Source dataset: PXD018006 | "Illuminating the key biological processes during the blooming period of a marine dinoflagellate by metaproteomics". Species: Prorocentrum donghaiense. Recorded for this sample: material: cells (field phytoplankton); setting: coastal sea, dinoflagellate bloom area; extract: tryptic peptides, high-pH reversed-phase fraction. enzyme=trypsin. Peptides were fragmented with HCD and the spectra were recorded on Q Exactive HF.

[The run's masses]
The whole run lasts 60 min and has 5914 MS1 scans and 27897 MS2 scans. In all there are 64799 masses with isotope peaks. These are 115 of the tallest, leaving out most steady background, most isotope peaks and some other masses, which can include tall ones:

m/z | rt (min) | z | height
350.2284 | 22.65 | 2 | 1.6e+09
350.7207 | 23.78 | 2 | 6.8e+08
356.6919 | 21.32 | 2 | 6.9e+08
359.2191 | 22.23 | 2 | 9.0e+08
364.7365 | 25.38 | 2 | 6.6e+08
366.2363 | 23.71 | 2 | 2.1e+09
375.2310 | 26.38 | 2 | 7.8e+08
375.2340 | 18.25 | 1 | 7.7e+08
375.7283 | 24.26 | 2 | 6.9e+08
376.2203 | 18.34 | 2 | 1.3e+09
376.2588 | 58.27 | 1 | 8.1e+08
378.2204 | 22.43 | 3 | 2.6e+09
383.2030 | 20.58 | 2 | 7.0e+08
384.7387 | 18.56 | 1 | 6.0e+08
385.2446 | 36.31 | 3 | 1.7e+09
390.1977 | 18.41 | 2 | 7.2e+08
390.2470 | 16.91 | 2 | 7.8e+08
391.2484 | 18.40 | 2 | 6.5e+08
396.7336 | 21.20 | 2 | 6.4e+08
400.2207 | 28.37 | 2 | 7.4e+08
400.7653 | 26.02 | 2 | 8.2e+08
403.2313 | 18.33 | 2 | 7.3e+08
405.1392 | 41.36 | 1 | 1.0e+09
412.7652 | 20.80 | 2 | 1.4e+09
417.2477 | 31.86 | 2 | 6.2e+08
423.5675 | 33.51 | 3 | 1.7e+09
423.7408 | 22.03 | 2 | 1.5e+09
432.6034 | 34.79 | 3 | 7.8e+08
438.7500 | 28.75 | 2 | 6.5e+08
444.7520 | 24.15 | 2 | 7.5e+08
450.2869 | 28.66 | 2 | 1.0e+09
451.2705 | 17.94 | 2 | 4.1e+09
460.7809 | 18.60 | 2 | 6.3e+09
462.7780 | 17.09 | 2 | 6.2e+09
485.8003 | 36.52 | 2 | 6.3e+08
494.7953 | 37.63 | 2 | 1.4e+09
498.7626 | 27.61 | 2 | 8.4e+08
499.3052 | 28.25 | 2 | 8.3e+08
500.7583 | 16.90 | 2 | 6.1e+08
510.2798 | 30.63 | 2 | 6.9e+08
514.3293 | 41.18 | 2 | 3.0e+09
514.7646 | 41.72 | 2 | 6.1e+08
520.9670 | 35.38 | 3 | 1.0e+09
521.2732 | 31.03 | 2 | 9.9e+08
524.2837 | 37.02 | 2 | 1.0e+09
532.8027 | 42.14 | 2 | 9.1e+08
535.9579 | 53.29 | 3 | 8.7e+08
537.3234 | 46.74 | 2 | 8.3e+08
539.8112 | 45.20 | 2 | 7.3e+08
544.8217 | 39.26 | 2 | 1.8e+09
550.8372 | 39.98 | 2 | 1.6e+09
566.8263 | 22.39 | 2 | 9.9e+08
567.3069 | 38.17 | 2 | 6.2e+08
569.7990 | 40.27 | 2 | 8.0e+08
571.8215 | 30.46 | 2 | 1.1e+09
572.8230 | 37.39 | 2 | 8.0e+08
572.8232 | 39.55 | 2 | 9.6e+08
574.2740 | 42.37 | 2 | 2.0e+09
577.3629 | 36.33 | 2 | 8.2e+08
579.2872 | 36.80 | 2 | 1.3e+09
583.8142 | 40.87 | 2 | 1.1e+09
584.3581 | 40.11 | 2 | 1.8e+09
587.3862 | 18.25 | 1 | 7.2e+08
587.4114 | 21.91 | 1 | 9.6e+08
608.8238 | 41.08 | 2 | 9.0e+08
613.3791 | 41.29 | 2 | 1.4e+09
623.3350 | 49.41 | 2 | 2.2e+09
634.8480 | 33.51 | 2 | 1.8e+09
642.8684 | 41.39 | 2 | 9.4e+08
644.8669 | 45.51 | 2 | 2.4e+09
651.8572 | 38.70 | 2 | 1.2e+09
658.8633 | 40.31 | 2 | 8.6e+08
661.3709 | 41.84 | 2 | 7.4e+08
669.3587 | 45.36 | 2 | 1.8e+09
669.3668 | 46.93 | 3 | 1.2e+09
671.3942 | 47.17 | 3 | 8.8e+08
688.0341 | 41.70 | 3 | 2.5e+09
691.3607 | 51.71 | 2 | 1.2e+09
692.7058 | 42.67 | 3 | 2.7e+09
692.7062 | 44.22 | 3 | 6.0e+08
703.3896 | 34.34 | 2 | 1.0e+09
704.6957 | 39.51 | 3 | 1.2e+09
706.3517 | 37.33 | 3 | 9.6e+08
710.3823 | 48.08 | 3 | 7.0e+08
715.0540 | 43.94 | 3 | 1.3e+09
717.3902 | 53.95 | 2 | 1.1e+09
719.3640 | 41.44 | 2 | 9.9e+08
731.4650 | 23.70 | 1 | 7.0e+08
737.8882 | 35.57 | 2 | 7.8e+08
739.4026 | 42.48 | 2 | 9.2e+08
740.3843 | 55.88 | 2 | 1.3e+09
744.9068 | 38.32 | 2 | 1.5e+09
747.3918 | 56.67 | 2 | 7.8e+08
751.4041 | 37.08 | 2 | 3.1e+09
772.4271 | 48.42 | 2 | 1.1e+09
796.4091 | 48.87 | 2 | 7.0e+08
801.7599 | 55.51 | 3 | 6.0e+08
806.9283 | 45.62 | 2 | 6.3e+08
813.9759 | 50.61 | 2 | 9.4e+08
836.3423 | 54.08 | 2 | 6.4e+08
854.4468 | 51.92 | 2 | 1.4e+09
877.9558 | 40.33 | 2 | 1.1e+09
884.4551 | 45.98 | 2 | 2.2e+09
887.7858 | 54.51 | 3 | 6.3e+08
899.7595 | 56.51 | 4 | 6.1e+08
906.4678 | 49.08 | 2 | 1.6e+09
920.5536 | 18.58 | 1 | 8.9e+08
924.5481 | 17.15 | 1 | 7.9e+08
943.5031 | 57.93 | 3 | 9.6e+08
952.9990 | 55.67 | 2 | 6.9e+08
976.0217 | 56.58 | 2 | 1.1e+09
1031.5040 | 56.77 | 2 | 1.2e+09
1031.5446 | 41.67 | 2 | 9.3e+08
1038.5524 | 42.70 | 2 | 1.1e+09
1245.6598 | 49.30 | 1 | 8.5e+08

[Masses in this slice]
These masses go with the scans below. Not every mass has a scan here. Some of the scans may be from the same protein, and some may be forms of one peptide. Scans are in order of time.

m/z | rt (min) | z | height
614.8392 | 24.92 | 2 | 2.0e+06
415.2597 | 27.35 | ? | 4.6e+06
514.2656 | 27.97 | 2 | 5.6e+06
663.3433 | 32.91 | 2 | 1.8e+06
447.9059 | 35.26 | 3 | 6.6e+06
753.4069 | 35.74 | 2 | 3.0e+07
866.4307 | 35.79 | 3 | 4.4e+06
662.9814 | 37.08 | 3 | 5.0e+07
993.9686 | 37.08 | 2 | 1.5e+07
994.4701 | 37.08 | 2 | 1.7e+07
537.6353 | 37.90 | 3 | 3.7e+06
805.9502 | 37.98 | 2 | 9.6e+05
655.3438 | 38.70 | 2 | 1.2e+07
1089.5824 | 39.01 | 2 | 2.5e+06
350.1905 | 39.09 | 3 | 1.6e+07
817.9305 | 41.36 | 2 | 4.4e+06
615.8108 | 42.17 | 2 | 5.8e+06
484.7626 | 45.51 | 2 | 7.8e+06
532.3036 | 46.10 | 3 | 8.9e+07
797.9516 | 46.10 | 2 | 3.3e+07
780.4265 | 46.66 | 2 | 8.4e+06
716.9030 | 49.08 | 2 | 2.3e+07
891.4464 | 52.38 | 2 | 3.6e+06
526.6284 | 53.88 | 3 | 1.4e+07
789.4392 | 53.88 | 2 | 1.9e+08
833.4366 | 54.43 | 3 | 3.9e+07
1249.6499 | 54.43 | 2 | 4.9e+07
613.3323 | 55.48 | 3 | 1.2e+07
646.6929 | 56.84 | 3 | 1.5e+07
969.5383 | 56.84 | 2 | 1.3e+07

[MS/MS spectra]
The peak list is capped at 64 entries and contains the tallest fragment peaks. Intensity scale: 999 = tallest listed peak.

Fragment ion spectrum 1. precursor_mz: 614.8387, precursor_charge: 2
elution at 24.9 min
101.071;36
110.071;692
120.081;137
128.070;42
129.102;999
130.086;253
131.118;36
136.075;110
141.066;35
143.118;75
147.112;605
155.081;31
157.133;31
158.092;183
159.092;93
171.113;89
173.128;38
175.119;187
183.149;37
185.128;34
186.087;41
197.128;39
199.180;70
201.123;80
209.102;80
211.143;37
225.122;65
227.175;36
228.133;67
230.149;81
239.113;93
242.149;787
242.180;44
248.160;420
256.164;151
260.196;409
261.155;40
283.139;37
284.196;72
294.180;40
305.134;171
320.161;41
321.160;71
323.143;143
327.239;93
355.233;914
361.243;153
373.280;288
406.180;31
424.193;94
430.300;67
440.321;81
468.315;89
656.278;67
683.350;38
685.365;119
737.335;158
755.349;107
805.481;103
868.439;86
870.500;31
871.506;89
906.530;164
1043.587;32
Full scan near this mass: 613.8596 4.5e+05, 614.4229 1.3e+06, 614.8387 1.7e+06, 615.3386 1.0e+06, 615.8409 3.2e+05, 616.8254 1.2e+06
Ions assigned: 110.071 [H immonium] | 129.102 [y1-H2O] | 130.086 [y1-NH3] | 147.112 [y1] | 158.092 [a2] | 186.087 [b2] | 230.149 [y2-H2O] | 248.160 [y2] | 305.134 [b3-H2O] | 323.143 [b3] | 361.243 [y3] | 406.180 [b4-H2O] | 424.193 [b4] | 656.278 [b6] | 737.335 [b7-H2O] | 755.349 [b7] | 805.481 [y7] | 868.439 [b8] | 906.530 [y8] | 1043.587 [y9]
Best candidate: NAHTMTVILTK
Match probability: 99%
Alternative assignments: none

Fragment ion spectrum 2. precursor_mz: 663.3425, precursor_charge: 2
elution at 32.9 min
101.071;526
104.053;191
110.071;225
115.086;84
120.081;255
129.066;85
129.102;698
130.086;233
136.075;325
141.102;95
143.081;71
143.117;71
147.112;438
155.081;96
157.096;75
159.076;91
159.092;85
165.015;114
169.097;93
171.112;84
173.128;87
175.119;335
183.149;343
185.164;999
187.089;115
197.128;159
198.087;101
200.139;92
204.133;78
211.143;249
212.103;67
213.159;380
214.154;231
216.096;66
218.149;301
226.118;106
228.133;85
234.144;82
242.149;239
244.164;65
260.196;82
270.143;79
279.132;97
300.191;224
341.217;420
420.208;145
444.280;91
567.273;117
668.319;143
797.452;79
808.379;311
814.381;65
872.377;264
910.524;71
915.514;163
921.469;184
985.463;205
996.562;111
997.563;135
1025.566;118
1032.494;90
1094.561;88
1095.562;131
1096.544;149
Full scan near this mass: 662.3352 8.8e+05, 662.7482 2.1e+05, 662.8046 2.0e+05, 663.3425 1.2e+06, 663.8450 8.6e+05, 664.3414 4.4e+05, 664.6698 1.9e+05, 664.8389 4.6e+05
Ions assigned: 101.071 [Q immonium] | 104.053 [M immonium] | 120.081 [F immonium] | 129.102 [y1-H2O] | 130.086 [y1-NH3] | 147.112 [y1] | 185.164 [a2] | 200.139 [y2-H2O] | 213.159 [b2] | 218.149 [y2] | 341.217 [b3] | 420.208 [y4] | 567.273 [y5] | 668.319 [y6] | 808.379 [y8-CH4SO] | 872.377 [y8] | 921.469 [y9-CH4SO] | 985.463 [y9]
Best candidate: VIQIGM(ox)TFSDAK
Match probability: 99%
Alternative assignments: none

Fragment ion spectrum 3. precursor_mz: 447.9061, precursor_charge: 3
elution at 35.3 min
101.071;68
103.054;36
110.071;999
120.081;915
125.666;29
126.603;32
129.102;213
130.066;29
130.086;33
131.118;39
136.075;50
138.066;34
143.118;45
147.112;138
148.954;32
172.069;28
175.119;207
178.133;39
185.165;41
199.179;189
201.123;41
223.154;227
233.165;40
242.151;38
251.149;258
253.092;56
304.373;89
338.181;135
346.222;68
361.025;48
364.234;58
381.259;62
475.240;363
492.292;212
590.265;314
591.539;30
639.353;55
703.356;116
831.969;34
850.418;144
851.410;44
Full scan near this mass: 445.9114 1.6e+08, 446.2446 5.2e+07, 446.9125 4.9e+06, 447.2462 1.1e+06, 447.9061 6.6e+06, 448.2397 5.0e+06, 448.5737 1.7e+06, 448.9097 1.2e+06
Ions assigned: 101.071 [Q immonium] | 110.071 [H immonium] | 120.081 [F immonium] | 136.075 [Y immonium] | 175.119 [y1] | 223.154 [a2] | 242.151 [LQ internal] | 251.149 [b2] | 253.092 [DH internal] | 338.181 [y2] | 346.222 [b3-H2O] | 364.234 [b3] | 475.240 [y3] | 492.292 [b4] | 590.265 [y4] | 639.353 [b5] | 703.356 [y5] | 850.418 [y6]
Best candidate: HLLQFIDHYR
Match probability: 99%
Alternative assignments: none

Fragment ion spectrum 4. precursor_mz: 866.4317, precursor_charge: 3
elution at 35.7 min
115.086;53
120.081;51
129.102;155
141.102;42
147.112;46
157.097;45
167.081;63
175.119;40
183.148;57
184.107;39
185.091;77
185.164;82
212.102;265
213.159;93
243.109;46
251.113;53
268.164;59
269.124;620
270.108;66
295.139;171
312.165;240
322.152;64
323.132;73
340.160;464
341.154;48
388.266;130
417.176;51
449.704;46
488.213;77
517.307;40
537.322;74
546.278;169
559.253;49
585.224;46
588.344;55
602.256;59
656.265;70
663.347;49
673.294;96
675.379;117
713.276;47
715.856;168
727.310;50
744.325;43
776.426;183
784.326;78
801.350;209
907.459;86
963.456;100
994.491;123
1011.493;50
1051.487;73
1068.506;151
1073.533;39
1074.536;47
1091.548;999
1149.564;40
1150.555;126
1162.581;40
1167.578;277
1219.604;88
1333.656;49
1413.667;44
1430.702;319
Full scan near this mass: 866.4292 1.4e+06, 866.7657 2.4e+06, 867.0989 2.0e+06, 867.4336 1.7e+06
Ions assigned: 120.081 [F immonium] | 129.102 [y1-H2O] | 141.102 [a2] | 147.112 [y1] | 157.097 [GV internal] | 167.081 [PS-H2O internal] | 184.107 [PN-CO internal] | 185.091 [PS internal] | 212.102 [PN internal] | 243.109 [NAG internal] | 268.164 [GPL internal] | 269.124 [PNG internal] | 270.108 [PGD internal] | 323.132 [b4-H2O] | 340.160 [NAGP internal] | 388.266 [y3] | 417.176 [PGDF internal] | 488.213 [b5] | 517.307 [y4] | 546.278 [y10^2] | 559.253 [b6] | 588.344 [y5] | 602.256 [PGDFAN internal] | 656.265 [b7-NH3] | 673.294 [b7] | 675.379 [y6] | 715.856 [y14^2] | 727.310 [b8-NH3] | 744.325 [b8] | 776.426 [y7] | 784.326 [b9-NH3] | 801.350 [b9] | 907.459 [y8] | 994.491 [y9] | 1011.493 [b11] | 1051.487 [b12-NH3] | 1068.506 [b12] | 1073.533 [y10-H2O] | 1074.536 [y10-NH3] | 1091.548 [y10] | 1149.564 [b13-H2O] | 1150.555 [b13-NH3] | 1162.581 [y11] | 1167.578 [b13] | 1219.604 [y12] | 1333.656 [y13] | 1413.667 [y14-NH3] | 1430.702 [y14]
Best candidate: APGDFANAGPLGVPNGAPSMTSAEAR(me)K
Match probability: 80%
Alternative assignments: APGDFANAGPLGVPNGAPSMTSAE(me)ARK (5%)
The peaks do not settle the modification site.

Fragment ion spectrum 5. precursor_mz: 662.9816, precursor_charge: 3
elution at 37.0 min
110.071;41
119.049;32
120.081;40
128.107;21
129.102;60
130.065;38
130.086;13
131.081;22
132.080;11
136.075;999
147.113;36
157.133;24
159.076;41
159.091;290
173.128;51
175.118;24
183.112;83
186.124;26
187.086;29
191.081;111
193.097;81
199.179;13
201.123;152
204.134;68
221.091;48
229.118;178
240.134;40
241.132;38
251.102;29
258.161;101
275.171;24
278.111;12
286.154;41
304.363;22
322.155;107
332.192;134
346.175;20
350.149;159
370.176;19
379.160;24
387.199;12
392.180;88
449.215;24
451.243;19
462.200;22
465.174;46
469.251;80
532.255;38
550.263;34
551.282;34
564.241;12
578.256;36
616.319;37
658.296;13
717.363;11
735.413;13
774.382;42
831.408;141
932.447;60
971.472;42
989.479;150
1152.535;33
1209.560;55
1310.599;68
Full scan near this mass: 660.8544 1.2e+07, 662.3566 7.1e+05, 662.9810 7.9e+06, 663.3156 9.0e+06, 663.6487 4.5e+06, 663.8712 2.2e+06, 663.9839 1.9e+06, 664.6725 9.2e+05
Ions assigned: 110.071 [H immonium] | 120.081 [F immonium] | 129.102 [y1-H2O] | 130.086 [y1-NH3] | 131.081 [TG-CO internal] | 136.075 [Y immonium] | 147.113 [y1] | 159.076 [TG internal] | 159.091 [W immonium] | 186.124 [y2-H2O] | 193.097 [GY-CO internal] | 201.123 [a2] | 204.134 [y2] | 221.091 [GY internal] | 229.118 [b2] | 258.161 [WV-CO internal] | 275.171 [y3] | 278.111 [GYG internal] | 286.154 [WV internal] | 322.155 [YW-CO internal] | 332.192 [y4] | 350.149 [YW internal] | 379.160 [TGYG internal] | 387.199 [WVT internal] | 392.180 [b3] | 449.215 [YWV internal] | 465.174 [DYW internal] | 469.251 [y5] | 550.263 [a4] | 564.241 [DYWV internal] | 578.256 [b4] | 616.319 [y6] | 717.363 [y7] | 774.382 [y8] | 831.408 [y9] | 932.447 [y10] | 971.472 [y11-H2O] | 989.479 [y11] | 1152.535 [y12] | 1209.560 [y13] | 1310.599 [y14]
Best candidate: LDYWVTGYGTGGTFHGAGK
Match probability: 99%
Alternative assignments: none

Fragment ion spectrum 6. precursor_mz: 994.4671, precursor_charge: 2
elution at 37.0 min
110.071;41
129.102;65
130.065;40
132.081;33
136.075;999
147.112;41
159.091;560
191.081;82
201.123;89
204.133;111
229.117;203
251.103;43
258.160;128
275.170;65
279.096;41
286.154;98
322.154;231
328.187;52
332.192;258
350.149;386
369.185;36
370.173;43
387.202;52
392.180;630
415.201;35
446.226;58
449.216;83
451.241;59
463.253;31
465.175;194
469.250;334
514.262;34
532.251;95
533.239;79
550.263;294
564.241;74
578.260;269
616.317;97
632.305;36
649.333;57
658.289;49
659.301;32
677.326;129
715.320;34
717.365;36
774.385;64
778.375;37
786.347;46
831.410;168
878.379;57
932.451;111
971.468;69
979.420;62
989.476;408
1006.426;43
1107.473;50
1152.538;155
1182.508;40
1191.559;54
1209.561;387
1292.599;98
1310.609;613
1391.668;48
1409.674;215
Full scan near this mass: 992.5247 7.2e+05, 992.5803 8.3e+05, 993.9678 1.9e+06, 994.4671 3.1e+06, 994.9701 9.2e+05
Ions assigned: 110.071 [H immonium] | 129.102 [y1-H2O] | 136.075 [Y immonium] | 147.112 [y1] | 159.091 [W immonium] | 201.123 [a2] | 204.133 [y2] | 229.117 [b2] | 251.103 [DY-CO internal] | 258.160 [WV-CO internal] | 275.170 [y3] | 279.096 [DY internal] | 286.154 [WV internal] | 322.154 [YW-CO internal] | 332.192 [y4] | 350.149 [YW internal] | 387.202 [WVT internal] | 392.180 [b3] | 449.216 [YWV internal] | 465.175 [DYW internal] | 469.250 [y5] | 550.263 [a4] | 564.241 [DYWV internal] | 578.260 [b4] | 616.317 [y6] | 649.333 [a5] | 677.326 [b5] | 717.365 [y7] | 774.385 [y8] | 778.375 [b6] | 831.410 [y9] | 932.451 [y10] | 971.468 [y11-H2O] | 989.476 [y11] | 1152.538 [y12] | 1191.559 [y13-H2O] | 1209.561 [y13] | 1292.599 [y14-H2O] | 1310.609 [y14] | 1391.668 [y15-H2O] | 1409.674 [y15]
Best candidate: LDYWVTGYGTGGTFHGAGK with an M+1 precursor
Match probability: 99%
Alternative assignments: none

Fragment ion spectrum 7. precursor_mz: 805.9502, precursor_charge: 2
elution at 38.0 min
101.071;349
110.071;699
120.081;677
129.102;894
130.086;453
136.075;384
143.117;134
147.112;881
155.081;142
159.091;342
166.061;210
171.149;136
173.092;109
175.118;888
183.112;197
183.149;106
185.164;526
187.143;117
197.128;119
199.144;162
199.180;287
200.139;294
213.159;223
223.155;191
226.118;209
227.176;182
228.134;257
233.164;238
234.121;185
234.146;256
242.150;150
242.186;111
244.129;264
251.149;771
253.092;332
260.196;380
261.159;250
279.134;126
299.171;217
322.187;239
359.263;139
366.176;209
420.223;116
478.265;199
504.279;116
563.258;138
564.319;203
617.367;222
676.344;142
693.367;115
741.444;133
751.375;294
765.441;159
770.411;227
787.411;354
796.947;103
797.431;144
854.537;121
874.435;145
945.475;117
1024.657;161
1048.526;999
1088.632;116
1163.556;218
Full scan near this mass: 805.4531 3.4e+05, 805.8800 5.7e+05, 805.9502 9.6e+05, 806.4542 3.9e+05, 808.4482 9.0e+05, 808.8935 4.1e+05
Ions assigned: 101.071 [a1] | 110.071 [H immonium] | 129.102 [y1-H2O] | 130.086 [y1-NH3] | 147.112 [y1] | 200.139 [a2] | 228.134 [b2] | 242.186 [y2-H2O] | 260.196 [y2] | 299.171 [b3] | 359.263 [y3] | 563.258 [b6-NH3] | 693.367 [b7] | 741.444 [y7-CH4SO] | 796.947 [p-H2O^2] | 797.431 [p-NH3^2] | 854.537 [y8-CH4SO] | 1088.632 [y10]
Best candidate: QVASHGIIGM(ox)LEVIK
Match probability: 99%
Alternative assignments: none

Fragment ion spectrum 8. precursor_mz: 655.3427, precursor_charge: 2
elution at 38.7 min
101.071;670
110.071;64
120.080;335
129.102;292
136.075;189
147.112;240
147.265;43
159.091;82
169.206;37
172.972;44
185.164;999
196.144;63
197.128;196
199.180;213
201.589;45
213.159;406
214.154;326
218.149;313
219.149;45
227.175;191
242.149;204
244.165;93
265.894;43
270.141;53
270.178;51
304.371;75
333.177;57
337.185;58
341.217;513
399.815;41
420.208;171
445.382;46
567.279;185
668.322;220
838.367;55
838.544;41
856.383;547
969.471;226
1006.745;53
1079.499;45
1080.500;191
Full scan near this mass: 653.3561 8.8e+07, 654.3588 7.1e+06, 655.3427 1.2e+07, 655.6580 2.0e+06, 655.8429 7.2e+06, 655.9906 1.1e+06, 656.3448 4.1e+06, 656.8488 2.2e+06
Against scan 2, the neutral mass is about 16.00 Da lighter. Recurring here: that scan's b2, b3, y1, y2, y4, y5 and y6. Shifted by that mass: scan 2's y8 to 856.383, y9 to 969.471.
Ions assigned: 101.071 [Q immonium] | 120.080 [F immonium] | 129.102 [y1-H2O] | 147.112 [y1] | 185.164 [a2] | 213.159 [b2] | 214.154 [IQ-CO internal] | 218.149 [y2] | 242.149 [IQ internal] | 333.177 [y3] | 341.217 [b3] | 420.208 [y4] | 567.279 [y5] | 668.322 [y6] | 838.367 [y8-H2O] | 856.383 [y8] | 969.471 [y9] | 1080.500 [y10-NH3]
Best candidate: VIQIGMTFSDAK
Match probability: 99%
Alternative assignments: none

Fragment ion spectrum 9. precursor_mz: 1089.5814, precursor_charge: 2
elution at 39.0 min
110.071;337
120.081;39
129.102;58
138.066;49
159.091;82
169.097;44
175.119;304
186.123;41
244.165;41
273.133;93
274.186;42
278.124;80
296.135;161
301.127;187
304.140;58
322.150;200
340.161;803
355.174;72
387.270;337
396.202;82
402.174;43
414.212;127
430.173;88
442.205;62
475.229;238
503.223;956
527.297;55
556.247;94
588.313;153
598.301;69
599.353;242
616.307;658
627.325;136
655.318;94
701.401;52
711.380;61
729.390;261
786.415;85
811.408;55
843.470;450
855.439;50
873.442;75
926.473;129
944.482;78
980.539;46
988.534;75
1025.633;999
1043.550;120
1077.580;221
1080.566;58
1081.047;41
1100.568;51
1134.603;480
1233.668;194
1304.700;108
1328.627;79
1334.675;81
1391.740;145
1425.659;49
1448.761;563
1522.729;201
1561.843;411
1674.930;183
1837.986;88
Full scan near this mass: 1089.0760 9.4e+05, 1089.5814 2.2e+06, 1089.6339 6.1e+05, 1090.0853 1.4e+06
Ions assigned: 110.071 [H immonium] | 120.081 [F immonium] | 175.119 [y1] | 273.133 [HY-CO internal] | 274.186 [y2] | 301.127 [HY internal] | 322.150 [b3-H2O] | 340.161 [b3] | 387.270 [y3] | 402.174 [THY internal] | 414.212 [HYI internal] | 475.229 [a4] | 503.223 [b4] | 527.297 [HYII internal] | 588.313 [a5] | 598.301 [b5-H2O] | 599.353 [y5] | 616.307 [b5] | 701.401 [a6] | 711.380 [b6-H2O] | 729.390 [b6] | 786.415 [b7] | 843.470 [y7] | 855.439 [b8-H2O] | 873.442 [b8] | 926.473 [b9-H2O] | 944.482 [b9] | 1043.550 [b10] | 1077.580 [y9] | 1080.566 [p-NH3^2] | 1100.568 [b11] | 1134.603 [y10] | 1233.668 [y11] | 1304.700 [y12] | 1334.675 [b13] | 1391.740 [y13] | 1448.761 [y14] | 1561.843 [y15] | 1674.930 [y16] | 1837.986 [y17]
Best candidate: TTHYIIGSAVGPHPFPDIVR with an M+1 precursor
Match probability: 99%
Alternative assignments: none

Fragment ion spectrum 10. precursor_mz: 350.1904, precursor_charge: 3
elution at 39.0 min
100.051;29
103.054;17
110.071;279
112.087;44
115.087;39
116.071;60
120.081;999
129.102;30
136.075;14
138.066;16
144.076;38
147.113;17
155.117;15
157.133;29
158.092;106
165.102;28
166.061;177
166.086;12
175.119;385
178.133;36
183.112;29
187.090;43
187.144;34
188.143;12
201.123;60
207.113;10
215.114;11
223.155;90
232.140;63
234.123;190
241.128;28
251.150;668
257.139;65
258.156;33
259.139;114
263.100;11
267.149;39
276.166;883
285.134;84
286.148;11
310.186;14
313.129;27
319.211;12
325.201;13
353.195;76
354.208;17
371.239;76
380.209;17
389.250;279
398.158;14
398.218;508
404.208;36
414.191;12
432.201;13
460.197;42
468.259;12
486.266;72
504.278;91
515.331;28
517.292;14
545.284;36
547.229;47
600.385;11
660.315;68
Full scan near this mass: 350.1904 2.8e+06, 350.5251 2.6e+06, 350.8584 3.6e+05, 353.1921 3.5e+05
Ions assigned: 110.071 [H immonium] | 112.087 [R-NH3 immonium] | 120.081 [F immonium] | 158.092 [y1-NH3] | 175.119 [y1] | 223.155 [a2] | 251.150 [b2] | 257.139 [HF-CO internal] | 258.156 [y2-H2O] | 259.139 [y2-NH3] | 263.100 [FD internal] | 276.166 [y2] | 285.134 [HF internal] | 371.239 [y3-H2O] | 380.209 [b3-H2O] | 389.250 [y3] | 398.218 [b3] | 432.201 [HFF internal] | 486.266 [y4-H2O] | 504.278 [y4] | 517.292 [a4] | 545.284 [b4] | 547.229 [HFFD internal] | 660.315 [b5]
Best candidate: LHFFDLTR
Match probability: 99%
Alternative assignments: none

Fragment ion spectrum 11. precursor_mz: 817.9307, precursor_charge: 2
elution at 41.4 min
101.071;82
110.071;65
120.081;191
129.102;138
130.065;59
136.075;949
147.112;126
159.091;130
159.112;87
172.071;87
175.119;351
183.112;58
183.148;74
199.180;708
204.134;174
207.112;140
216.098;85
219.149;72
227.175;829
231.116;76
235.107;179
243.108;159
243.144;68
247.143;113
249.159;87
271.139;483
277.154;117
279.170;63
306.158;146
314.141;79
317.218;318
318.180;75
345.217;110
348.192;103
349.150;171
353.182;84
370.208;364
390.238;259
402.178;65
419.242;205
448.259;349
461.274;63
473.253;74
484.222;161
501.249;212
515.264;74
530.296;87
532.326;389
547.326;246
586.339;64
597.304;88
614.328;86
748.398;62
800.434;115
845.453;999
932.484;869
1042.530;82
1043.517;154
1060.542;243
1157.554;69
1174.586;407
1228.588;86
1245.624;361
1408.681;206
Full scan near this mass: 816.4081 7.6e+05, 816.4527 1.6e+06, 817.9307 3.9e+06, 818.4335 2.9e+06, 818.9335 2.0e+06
Ions assigned: nothing assigned
Best candidate: no confident match

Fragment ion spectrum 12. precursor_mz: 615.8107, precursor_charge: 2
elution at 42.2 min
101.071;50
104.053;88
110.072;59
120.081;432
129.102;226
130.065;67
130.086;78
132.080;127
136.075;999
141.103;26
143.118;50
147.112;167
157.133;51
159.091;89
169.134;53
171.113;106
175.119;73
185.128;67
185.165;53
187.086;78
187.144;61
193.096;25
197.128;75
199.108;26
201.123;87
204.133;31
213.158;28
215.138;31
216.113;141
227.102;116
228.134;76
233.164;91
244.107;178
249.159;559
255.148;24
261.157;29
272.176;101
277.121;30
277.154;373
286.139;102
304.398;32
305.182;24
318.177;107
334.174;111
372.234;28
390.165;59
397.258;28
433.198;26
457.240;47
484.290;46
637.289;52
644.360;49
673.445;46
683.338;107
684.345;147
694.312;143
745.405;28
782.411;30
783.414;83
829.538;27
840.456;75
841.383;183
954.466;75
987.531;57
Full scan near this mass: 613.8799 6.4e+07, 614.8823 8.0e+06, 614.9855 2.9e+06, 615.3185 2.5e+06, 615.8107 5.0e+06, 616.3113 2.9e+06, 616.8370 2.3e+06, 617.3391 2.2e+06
Ions assigned: 120.081 [F immonium] | 129.102 [y1-H2O] | 130.086 [y1-NH3] | 136.075 [Y immonium] | 147.112 [y1] | 249.159 [a2] | 261.157 [y2] | 277.154 [b2] | 318.177 [y3] | 372.234 [b3-H2O] | 433.198 [y4] | 637.289 [y6] | 694.312 [y7] | 841.383 [y8] | 954.466 [y9]
Best candidate: IYIFGGFDGNK
Match probability: 99%
Alternative assignments: none

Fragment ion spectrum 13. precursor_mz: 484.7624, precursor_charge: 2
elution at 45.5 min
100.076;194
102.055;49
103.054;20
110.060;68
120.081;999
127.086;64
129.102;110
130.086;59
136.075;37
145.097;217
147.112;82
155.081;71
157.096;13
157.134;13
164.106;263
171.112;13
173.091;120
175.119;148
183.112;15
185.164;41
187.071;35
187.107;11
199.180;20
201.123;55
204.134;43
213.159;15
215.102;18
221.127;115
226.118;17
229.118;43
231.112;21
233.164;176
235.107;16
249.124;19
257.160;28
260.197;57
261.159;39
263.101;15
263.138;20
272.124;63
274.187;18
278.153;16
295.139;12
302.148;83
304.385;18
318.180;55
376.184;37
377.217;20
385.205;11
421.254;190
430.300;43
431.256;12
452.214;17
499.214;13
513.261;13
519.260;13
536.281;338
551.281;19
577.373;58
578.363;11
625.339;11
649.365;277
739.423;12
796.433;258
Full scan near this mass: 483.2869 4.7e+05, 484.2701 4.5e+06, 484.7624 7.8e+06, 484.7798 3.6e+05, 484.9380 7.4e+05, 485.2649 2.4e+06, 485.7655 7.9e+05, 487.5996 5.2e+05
Ions assigned: 120.081 [F immonium] | 145.097 [a2] | 155.081 [b2-H2O] | 173.091 [b2] | 175.119 [y1] | 201.123 [LD-CO internal] | 221.127 [TF-CO internal] | 229.118 [LD internal] | 231.112 [TF-H2O internal] | 233.164 [FL-CO internal] | 235.107 [DF-CO internal] | 249.124 [TF internal] | 257.160 [y2-NH3] | 261.159 [FL internal] | 263.101 [DF internal] | 274.187 [y2] | 302.148 [b3-H2O] | 376.184 [FLD internal] | 421.254 [y3] | 519.260 [y4-NH3] | 536.281 [y4] | 649.365 [y5] | 796.433 [y6]
Best candidate: ATFLDFVR
Match probability: 99%
Alternative assignments: none

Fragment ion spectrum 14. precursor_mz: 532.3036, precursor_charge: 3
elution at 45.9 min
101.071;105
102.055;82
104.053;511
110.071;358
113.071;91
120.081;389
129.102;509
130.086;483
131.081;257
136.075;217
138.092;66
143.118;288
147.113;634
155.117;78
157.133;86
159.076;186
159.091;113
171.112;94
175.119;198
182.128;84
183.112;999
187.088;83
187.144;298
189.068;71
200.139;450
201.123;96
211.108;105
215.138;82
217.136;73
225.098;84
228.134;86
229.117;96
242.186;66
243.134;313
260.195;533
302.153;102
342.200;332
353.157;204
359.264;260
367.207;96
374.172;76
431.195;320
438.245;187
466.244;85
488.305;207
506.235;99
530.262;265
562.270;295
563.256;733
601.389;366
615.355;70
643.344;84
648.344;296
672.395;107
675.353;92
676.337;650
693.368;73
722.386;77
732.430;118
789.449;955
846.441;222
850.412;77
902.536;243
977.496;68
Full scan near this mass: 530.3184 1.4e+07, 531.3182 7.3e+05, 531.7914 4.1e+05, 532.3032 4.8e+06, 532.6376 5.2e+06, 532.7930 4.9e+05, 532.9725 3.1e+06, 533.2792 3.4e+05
Compared with scan 7, this peptide measures about 16.00 Da lighter. Recurring here: scan 7's b2, b7, y1, y2 and y3.
Ions assigned: 101.071 [a1] | 102.055 [E immonium] | 104.053 [M immonium] | 110.071 [H immonium] | 129.102 [y1-H2O] | 130.086 [y1-NH3] | 131.081 [AS-CO internal] | 143.118 [VA-CO internal] | 147.113 [y1] | 159.076 [AS internal] | 171.112 [VA internal] | 189.068 [GM internal] | 200.139 [a2] | 201.123 [EV-CO internal] | 211.108 [b2-NH3] | 215.138 [LE-CO internal] | 225.098 [SH internal] | 228.134 [b2] | 229.117 [EV internal] | 242.186 [y2-H2O] | 243.134 [LE internal] | 260.195 [y2] | 302.153 [IGM internal] | 342.200 [LEV internal] | 353.157 [ASHG internal] | 359.264 [y3] | 374.172 [MLE internal] | 431.195 [GMLE internal] | 488.305 [y4] | 506.235 [b5-NH3] | 562.270 [b6-H2O] | 563.256 [b6-NH3] | 601.389 [y5] | 675.353 [b7-H2O] | 676.337 [b7-NH3] | 693.368 [b7] | 732.430 [y6] | 789.449 [y7] | 846.441 [b9-NH3] | 902.536 [y8]
Best candidate: QVASHGIIGMLEVIK
Match probability: 99%
Alternative assignments: none

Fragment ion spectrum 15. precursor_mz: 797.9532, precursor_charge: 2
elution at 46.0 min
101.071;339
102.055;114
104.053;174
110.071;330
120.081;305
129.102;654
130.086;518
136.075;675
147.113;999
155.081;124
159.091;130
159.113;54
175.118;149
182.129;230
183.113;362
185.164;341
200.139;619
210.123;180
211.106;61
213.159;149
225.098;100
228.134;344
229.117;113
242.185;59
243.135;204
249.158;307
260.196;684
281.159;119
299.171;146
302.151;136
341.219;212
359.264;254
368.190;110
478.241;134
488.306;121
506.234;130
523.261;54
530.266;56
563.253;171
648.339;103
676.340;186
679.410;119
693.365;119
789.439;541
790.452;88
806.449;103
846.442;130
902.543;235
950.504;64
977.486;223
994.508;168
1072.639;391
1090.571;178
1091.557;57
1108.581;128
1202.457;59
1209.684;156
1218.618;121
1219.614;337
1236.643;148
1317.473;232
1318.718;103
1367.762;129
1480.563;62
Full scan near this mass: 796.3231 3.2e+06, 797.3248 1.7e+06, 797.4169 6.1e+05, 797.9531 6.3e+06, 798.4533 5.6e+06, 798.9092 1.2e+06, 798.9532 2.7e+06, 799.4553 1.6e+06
The same neutral mass as scan 14, at another charge and at about the same time. The peaks in common include scan 14's b2, b7, y1, y2, y3, y4 and y8.
Ions assigned: 101.071 [a1] | 102.055 [E immonium] | 104.053 [M immonium] | 110.071 [H immonium] | 129.102 [y1-H2O] | 130.086 [y1-NH3] | 147.113 [y1] | 185.164 [VI-CO internal] | 200.139 [a2] | 210.123 [b2-H2O] | 211.106 [b2-NH3] | 213.159 [VI internal] | 225.098 [SH internal] | 228.134 [b2] | 229.117 [EV internal] | 242.185 [y2-H2O] | 243.135 [LE internal] | 260.196 [y2] | 281.159 [b3-H2O] | 299.171 [b3] | 302.151 [IGM internal] | 341.219 [GIIG internal] | 359.264 [y3] | 368.190 [b4-H2O] | 488.306 [y4] | 506.234 [b5-NH3] | 523.261 [b5] | 563.253 [b6-NH3] | 676.340 [b7-NH3] | 693.365 [b7] | 806.449 [b8] | 846.442 [b9-NH3] | 902.543 [y8] | 977.486 [b10-NH3] | 994.508 [b10] | 1072.639 [y10] | 1090.571 [b11-NH3] | 1209.684 [y11] | 1218.618 [b12-H2O] | 1219.614 [b12-NH3] | 1236.643 [b12] | 1367.762 [y13]
Best candidate: QVASHGIIGMLEVIK
Match probability: 99%
Alternative assignments: none

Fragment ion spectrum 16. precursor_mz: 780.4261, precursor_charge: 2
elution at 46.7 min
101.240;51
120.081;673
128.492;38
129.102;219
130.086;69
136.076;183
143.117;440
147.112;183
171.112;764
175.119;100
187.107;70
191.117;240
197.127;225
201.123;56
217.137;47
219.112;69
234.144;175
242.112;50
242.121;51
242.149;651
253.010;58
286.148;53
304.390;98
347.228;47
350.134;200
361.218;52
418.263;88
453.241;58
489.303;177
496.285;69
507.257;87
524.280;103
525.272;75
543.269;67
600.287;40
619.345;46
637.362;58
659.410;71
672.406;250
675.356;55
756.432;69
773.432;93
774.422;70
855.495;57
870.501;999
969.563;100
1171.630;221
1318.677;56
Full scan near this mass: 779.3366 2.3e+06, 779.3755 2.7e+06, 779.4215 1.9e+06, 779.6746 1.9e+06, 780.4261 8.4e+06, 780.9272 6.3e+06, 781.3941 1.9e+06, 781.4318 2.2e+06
Ions assigned: 120.081 [F immonium] | 129.102 [y1-H2O] | 130.086 [y1-NH3] | 143.117 [a2] | 147.112 [y1] | 171.112 [b2] | 191.117 [AF-CO internal] | 197.127 [VP internal] | 201.123 [LS internal] | 219.112 [AF internal] | 234.144 [y2] | 242.149 [b3] | 347.228 [y3] | 350.134 [FSD internal] | 418.263 [y4] | 453.241 [PNGLA internal] | 489.303 [y5] | 524.280 [PNGLAA internal] | 659.410 [y7] | 870.501 [y9] | 969.563 [y10] | 1171.630 [y12]
Best candidate: GLAFSDVPNGLAALSK
Match probability: 99%
Alternative assignments: none

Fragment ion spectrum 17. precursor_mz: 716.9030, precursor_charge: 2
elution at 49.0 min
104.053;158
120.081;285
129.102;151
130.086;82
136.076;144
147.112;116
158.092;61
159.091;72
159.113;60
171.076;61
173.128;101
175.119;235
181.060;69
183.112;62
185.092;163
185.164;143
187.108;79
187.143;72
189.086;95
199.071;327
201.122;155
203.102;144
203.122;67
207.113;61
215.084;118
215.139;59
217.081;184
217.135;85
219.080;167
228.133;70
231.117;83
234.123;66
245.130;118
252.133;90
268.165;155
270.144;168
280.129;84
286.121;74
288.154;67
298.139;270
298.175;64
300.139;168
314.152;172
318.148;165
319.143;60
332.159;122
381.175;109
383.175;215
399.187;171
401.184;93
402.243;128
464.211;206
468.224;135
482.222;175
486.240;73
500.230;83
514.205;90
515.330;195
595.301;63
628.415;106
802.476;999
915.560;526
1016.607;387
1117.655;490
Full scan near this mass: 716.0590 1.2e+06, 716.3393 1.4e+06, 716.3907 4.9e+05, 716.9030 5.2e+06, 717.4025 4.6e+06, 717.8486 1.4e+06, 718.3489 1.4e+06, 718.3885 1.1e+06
Ions assigned: 158.092 [y1-NH3] | 159.113 [SV-CO internal] | 173.128 [VT-CO internal] | 175.119 [y1] | 183.112 [VT-H2O internal] | 185.092 [TT-H2O internal] | 187.108 [SV internal] | 187.143 [TL-CO internal] | 189.086 [a2] | 199.071 [b2-H2O] | 201.122 [VT internal] | 203.102 [TT internal] | 215.139 [TL internal] | 217.081 [b2] | 228.133 [LN internal] | 288.154 [a3] | 298.139 [b3-H2O] | 399.187 [b4-H2O] | 402.243 [y3] | 500.230 [b5-H2O] | 515.330 [y4] | 628.415 [y5] | 802.476 [y7] | 915.560 [y8] | 1016.607 [y9] | 1117.655 [y10]
Best candidate: ESVTTLSSILNLR
Match probability: 99%
Alternative assignments: none

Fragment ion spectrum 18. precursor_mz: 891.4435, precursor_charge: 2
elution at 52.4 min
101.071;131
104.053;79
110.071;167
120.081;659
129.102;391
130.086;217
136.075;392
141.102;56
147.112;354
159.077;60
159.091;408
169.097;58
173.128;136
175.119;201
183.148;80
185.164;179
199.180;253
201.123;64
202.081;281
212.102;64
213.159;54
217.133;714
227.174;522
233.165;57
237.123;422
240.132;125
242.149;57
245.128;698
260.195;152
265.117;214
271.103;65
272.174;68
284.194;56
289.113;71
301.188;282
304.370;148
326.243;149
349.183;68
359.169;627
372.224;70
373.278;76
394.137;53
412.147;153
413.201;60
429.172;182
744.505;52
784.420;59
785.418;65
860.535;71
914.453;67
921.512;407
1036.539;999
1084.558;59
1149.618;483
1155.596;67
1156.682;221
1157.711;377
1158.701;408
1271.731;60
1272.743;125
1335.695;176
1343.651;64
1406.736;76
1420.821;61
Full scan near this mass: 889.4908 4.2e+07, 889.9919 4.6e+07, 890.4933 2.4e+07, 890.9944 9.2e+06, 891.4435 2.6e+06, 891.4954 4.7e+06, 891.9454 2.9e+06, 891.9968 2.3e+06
Ions assigned: 120.081 [F immonium] | 159.091 [W immonium] | 175.119 [y1] | 202.081 [b2] | 271.103 [b3-H2O] | 289.113 [b3] | 349.183 [y3] | 429.172 [b5-H2O] | 921.512 [y9] | 1036.539 [y10] | 1149.618 [y11] | 1335.695 [y12] | 1406.736 [y13]
Best candidate: SNSSAWIN(deam)GAFALLSSR
Match probability: 99%
Alternative assignments: none

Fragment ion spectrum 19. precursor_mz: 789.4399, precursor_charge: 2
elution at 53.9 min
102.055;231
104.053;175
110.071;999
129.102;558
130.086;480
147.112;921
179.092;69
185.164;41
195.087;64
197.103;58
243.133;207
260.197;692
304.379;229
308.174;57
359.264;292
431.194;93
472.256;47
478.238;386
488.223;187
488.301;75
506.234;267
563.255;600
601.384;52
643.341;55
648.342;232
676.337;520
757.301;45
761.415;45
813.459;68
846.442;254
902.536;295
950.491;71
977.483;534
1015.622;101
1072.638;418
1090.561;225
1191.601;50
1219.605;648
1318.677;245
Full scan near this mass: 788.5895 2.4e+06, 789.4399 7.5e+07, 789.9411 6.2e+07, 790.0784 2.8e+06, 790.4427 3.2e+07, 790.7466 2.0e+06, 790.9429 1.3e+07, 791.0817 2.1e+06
Compared with scan 14, this peptide measures about 17.02 Da lighter. Recurring here: scan 14's y1, y2, y3, y4, y5 and y8. Shifted by that mass: scan 14's b7 to 676.337.
Ions assigned: 102.055 [E immonium] | 104.053 [M immonium] | 110.071 [H immonium] | 129.102 [y1-H2O] | 130.086 [y1-NH3] | 147.112 [y1] | 195.087 [HG internal] | 243.133 [LE internal] | 260.197 [y2] | 359.264 [y3] | 431.194 [GMLE internal] | 478.238 [a5] | 488.223 [b5-H2O] | 488.301 [y4] | 506.234 [b5] | 563.255 [b6] | 601.384 [y5] | 648.342 [a7] | 676.337 [b7] | 846.442 [b9] | 902.536 [y8] | 977.483 [b10] | 1015.622 [y9] | 1072.638 [y10] | 1090.561 [b11] | 1219.605 [b12] | 1318.677 [b13]
Best candidate: (pyro)-QVASHGIIGMLEVIK
Match probability: 99%
Alternative assignments: none

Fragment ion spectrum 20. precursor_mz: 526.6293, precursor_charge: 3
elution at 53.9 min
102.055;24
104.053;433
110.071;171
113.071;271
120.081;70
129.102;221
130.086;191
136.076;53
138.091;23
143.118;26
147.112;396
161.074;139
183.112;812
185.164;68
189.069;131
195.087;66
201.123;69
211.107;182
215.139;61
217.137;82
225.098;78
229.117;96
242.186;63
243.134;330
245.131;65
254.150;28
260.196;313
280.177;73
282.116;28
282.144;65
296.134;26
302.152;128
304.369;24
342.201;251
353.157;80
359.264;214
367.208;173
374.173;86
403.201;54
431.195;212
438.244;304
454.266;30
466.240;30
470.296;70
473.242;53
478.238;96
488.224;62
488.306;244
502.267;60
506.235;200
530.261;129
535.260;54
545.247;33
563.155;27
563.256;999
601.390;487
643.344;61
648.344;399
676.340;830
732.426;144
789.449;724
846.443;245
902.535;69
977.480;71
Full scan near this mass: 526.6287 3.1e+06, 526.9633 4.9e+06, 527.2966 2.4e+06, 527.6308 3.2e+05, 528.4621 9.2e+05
Same neutral mass as scan 19, in a different charge state and at about the same time. Recurring here: that scan's b9, b10, y1, y2, y3, y4, y5 and y8.
Ions assigned: 102.055 [E immonium] | 104.053 [M immonium] | 110.071 [H immonium] | 129.102 [y1-H2O] | 130.086 [y1-NH3] | 147.112 [y1] | 161.074 [GM-CO internal] | 183.112 [a2] | 189.069 [GM internal] | 195.087 [HG internal] | 201.123 [EV-CO internal] | 211.107 [b2] | 215.139 [LE-CO internal] | 217.137 [ML-CO internal] | 225.098 [SH internal] | 229.117 [EV internal] | 242.186 [y2-H2O] | 243.134 [LE internal] | 245.131 [ML internal] | 254.150 [a3] | 260.196 [y2] | 282.144 [b3] | 296.134 [ASH internal] | 302.152 [IGM internal] | 342.201 [LEV internal] | 353.157 [ASHG internal] | 359.264 [y3] | 374.173 [MLE internal] | 431.195 [GMLE internal] | 470.296 [y4-H2O] | 473.242 [MLEV internal] | 478.238 [a5] | 488.224 [b5-H2O] | 488.306 [y4] | 506.235 [b5] | 535.260 [a6] | 545.247 [b6-H2O] | 563.256 [b6] | 601.390 [y5] | 648.344 [a7] | 676.340 [b7] | 732.426 [y6] | 789.449 [y7] | 846.443 [b9] | 902.535 [y8] | 977.480 [b10]
Best candidate: (pyro)-QVASHGIIGMLEVIK
Match probability: 99%
Alternative assignments: none

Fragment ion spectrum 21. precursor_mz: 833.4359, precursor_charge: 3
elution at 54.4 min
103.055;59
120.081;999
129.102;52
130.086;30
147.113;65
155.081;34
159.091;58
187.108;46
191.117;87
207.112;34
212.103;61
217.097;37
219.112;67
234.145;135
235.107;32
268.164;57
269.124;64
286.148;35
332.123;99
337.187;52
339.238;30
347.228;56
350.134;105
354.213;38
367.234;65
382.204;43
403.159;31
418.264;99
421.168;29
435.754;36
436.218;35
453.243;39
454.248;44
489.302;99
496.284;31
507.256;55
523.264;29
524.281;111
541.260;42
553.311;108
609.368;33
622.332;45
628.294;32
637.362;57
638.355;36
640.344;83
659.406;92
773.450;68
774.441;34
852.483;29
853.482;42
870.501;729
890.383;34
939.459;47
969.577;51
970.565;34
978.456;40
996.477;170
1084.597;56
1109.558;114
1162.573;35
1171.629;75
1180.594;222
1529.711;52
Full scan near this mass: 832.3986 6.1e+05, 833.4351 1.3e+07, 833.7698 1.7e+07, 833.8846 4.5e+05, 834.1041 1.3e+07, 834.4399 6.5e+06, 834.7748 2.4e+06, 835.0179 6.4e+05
Ions assigned: 120.081 [F immonium] | 129.102 [y1-H2O] | 130.086 [y1-NH3] | 147.113 [y1] | 207.112 [FS-CO internal] | 212.103 [PN internal] | 217.097 [FS-H2O internal] | 234.145 [y2] | 235.107 [FS internal] | 269.124 [PNG internal] | 332.123 [FSD-H2O internal] | 347.228 [y3] | 350.134 [FSD internal] | 418.264 [y4] | 435.754 [y9^2] | 453.243 [PNGLA internal] | 489.302 [y5] | 524.281 [PNGLAA internal] | 659.406 [y7] | 773.450 [y8] | 853.482 [y9-NH3] | 870.501 [y9] | 939.459 [b19-NH3^2] | 969.577 [y10] | 1084.597 [y11] | 1171.629 [y12]
Best candidate: FGGYLSPSAGLKFSDVPNGLAALSK with an M+2 precursor
Match probability: 90%
Alternative assignments: none

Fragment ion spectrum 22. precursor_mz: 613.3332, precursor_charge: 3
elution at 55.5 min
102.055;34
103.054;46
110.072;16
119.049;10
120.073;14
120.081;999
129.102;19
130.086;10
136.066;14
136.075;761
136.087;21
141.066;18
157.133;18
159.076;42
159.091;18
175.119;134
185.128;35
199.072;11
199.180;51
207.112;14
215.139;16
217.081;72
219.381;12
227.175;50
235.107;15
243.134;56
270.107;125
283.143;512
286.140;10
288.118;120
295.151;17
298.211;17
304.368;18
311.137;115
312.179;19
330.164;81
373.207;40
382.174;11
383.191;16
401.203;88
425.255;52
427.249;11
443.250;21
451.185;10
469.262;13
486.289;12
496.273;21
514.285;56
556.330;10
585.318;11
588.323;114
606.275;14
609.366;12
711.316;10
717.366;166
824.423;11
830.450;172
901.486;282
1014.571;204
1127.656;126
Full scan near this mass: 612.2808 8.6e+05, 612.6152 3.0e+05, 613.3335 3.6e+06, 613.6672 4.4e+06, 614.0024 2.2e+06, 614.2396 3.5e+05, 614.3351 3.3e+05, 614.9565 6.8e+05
Ions assigned: 102.055 [E immonium] | 110.072 [H immonium] | 120.081 [F immonium] | 136.075 [Y immonium] | 141.066 [AS-H2O internal] | 157.133 [LA-CO internal] | 159.076 [AS internal] | 175.119 [y1] | 185.128 [LA internal] | 199.072 [SE-H2O internal] | 199.180 [IL-CO internal] | 207.112 [YA-CO internal] | 215.139 [EI-CO internal] | 217.081 [SE internal] | 227.175 [IL internal] | 235.107 [YA internal] | 243.134 [EI internal] | 270.107 [ASE-H2O internal] | 283.143 [a2] | 288.118 [ASE internal] | 295.151 [y2-NH3] | 298.211 [LLA internal] | 311.137 [b2] | 312.179 [y2] | 330.164 [SEI internal] | 382.174 [b3] | 401.203 [ASEI internal] | 443.250 [SEIL internal] | 588.323 [y4] | 717.366 [y5] | 824.423 [b7] | 830.450 [y6] | 901.486 [y7] | 1014.571 [y8] | 1127.656 [y9]
Best candidate: FYASEILLAIEYLHR
Match probability: 99%
Alternative assignments: none

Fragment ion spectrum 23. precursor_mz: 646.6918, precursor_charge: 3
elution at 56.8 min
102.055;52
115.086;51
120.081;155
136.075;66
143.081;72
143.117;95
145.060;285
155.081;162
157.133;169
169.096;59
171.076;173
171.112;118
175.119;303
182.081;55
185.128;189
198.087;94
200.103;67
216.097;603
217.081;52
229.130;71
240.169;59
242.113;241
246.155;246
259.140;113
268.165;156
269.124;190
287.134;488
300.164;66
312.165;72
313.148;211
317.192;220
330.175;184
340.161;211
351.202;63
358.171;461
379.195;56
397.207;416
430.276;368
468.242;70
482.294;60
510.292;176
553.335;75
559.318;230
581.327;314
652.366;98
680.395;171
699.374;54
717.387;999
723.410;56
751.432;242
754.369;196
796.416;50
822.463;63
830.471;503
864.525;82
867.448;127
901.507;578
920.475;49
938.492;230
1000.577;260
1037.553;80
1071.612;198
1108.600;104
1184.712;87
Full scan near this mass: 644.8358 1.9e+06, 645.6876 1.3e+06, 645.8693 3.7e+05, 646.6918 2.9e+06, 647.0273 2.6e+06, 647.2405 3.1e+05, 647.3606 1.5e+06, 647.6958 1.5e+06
Ions assigned: 102.055 [E immonium] | 115.086 [AA-CO internal] | 143.081 [AA internal] | 143.117 [GL-CO internal] | 145.060 [b2] | 155.081 [PG internal] | 157.133 [LA-CO internal] | 169.096 [AP internal] | 171.112 [GL internal] | 175.119 [y1] | 185.128 [LA internal] | 198.087 [b3-H2O] | 200.103 [GAA internal] | 216.097 [b3] | 217.081 [SE internal] | 229.130 [y2-NH3] | 246.155 [y2] | 259.140 [a4] | 268.165 [PGL internal] | 269.124 [b4-H2O] | 287.134 [b4] | 300.164 [y3-NH3] | 317.192 [y3] | 330.175 [a5] | 340.161 [b5-H2O] | 358.171 [b5] | 397.207 [PGLE internal] | 430.276 [y4] | 510.292 [PGLEL internal] | 559.318 [y5] | 581.327 [PGLELA internal] | 699.374 [y7-H2O] | 717.387 [y7] | 754.369 [b9] | 830.471 [y8] | 867.448 [b10] | 901.507 [y9] | 920.475 [b11-H2O] | 938.492 [b11] | 1000.577 [y10] | 1037.553 [b12] | 1071.612 [y11] | 1108.600 [b13]
Best candidate: SGAAAPGLELAVALASELAAR
Match probability: 99%
Alternative assignments: none

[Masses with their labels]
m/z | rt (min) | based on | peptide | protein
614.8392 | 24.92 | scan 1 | NAHTMTVILTK | BTB domain-containing protein (A0ABN9VQB9)
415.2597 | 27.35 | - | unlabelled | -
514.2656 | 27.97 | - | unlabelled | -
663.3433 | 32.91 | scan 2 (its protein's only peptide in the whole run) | VIQIGM(ox)TFSDAK | Uncharacterized protein (A0ABN9Y6B2) (rests on one peptide)
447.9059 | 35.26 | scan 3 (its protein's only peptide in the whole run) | HLLQFIDHYR | Uncharacterized protein (A0ABN9SP69) (rests on one peptide)
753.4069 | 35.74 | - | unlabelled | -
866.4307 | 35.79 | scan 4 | APGDFANAGPLGVPNGAPSMTSAEAR(me)K (site uncertain) | Uncharacterized protein (A0ABN9UBU8)
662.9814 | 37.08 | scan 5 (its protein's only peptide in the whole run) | LDYWVTGYGTGGTFHGAGK | Tryptophan synthase beta chain-like PALP domain-containing protein (A0ABN9RTS0) (rests on one peptide)
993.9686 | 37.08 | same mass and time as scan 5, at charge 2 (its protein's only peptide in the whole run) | LDYWVTGYGTGGTFHGAGK | Tryptophan synthase beta chain-like PALP domain-containing protein (A0ABN9RTS0) (rests on one peptide)
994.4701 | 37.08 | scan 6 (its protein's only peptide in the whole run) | LDYWVTGYGTGGTFHGAGK with an M+1 precursor | Tryptophan synthase beta chain-like PALP domain-containing protein (A0ABN9RTS0) (rests on one peptide)
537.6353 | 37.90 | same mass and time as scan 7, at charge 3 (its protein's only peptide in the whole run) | QVASHGIIGM(ox)LEVIK | Uncharacterized protein (A0ABN9VMJ2) (rests on one peptide)
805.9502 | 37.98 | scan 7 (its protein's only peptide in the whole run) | QVASHGIIGM(ox)LEVIK | Uncharacterized protein (A0ABN9VMJ2) (rests on one peptide)
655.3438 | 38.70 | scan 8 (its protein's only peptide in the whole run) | VIQIGMTFSDAK | Uncharacterized protein (A0ABN9Y6B2) (rests on one peptide)
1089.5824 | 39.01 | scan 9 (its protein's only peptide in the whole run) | TTHYIIGSAVGPHPFPDIVR with an M+1 precursor | Tryptophan synthase (A0ABN9S913) (rests on one peptide)
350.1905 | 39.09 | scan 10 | LHFFDLTR | Sacsin/Nov domain-containing protein (A0ABN9Y5J9)
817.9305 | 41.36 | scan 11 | unlabelled | -
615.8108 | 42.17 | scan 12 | IYIFGGFDGNK | BTB domain-containing protein (A0ABN9VQB9)
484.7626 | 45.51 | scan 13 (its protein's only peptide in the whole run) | ATFLDFVR | Uncharacterized protein (A0ABN9XP75) (rests on one peptide)
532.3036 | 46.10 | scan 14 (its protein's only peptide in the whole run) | QVASHGIIGMLEVIK | Uncharacterized protein (A0ABN9VMJ2) (rests on one peptide)
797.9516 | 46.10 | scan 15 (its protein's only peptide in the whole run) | QVASHGIIGMLEVIK | Uncharacterized protein (A0ABN9VMJ2) (rests on one peptide)
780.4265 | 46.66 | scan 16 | GLAFSDVPNGLAALSK | Uncharacterized protein (A0ABN9UBU8)
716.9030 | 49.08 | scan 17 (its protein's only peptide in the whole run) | ESVTTLSSILNLR | Uncharacterized protein (A0ABN9PUR3) (rests on one peptide)
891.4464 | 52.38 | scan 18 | SNSSAWIN(deam)GAFALLSSR | Sacsin/Nov domain-containing protein (A0ABN9Y5J9)
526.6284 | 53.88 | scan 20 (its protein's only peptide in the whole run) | (pyro)-QVASHGIIGMLEVIK | Uncharacterized protein (A0ABN9VMJ2) (rests on one peptide)
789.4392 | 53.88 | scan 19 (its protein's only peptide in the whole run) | (pyro)-QVASHGIIGMLEVIK | Uncharacterized protein (A0ABN9VMJ2) (rests on one peptide)
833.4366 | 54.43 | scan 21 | FGGYLSPSAGLKFSDVPNGLAALSK with an M+2 precursor | Uncharacterized protein (A0ABN9UBU8)
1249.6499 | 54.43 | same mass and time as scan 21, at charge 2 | FGGYLSPSAGLKFSDVPNGLAALSK with an M+2 precursor | Uncharacterized protein (A0ABN9UBU8)
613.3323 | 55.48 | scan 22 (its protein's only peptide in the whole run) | FYASEILLAIEYLHR | Protein kinase domain-containing protein (A0ABN9Y2Q4) (rests on one peptide)
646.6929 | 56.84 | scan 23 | SGAAAPGLELAVALASELAAR | Sacsin/Nov domain-containing protein (A0ABN9Y5J9)
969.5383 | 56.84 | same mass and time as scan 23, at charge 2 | SGAAAPGLELAVALASELAAR | Sacsin/Nov domain-containing protein (A0ABN9Y5J9)

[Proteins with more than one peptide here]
- Scans 1 and 12: 2 peptides of BTB domain-containing protein (PCOR1329_LOCUS60254, A0ABN9VQB9, Prorocentrum cordatum). These scans cover residues 178-188 and 293-303 of its 539 residues.
- Scans 4, 16 and 21: 3 peptides of Uncharacterized protein (PCOR1329_LOCUS47124, A0ABN9UBU8, Prorocentrum cordatum). These scans cover residues 150-174, 331-346 and 374-400 of its 425 residues.
- Scans 10, 18 and 23: 3 peptides of Sacsin/Nov domain-containing protein (PCOR1329_LOCUS82721, A0ABN9Y5J9, Prorocentrum cordatum). These scans cover residues 749-769, 1860-1867 and 2090-2106 of its 2916 residues.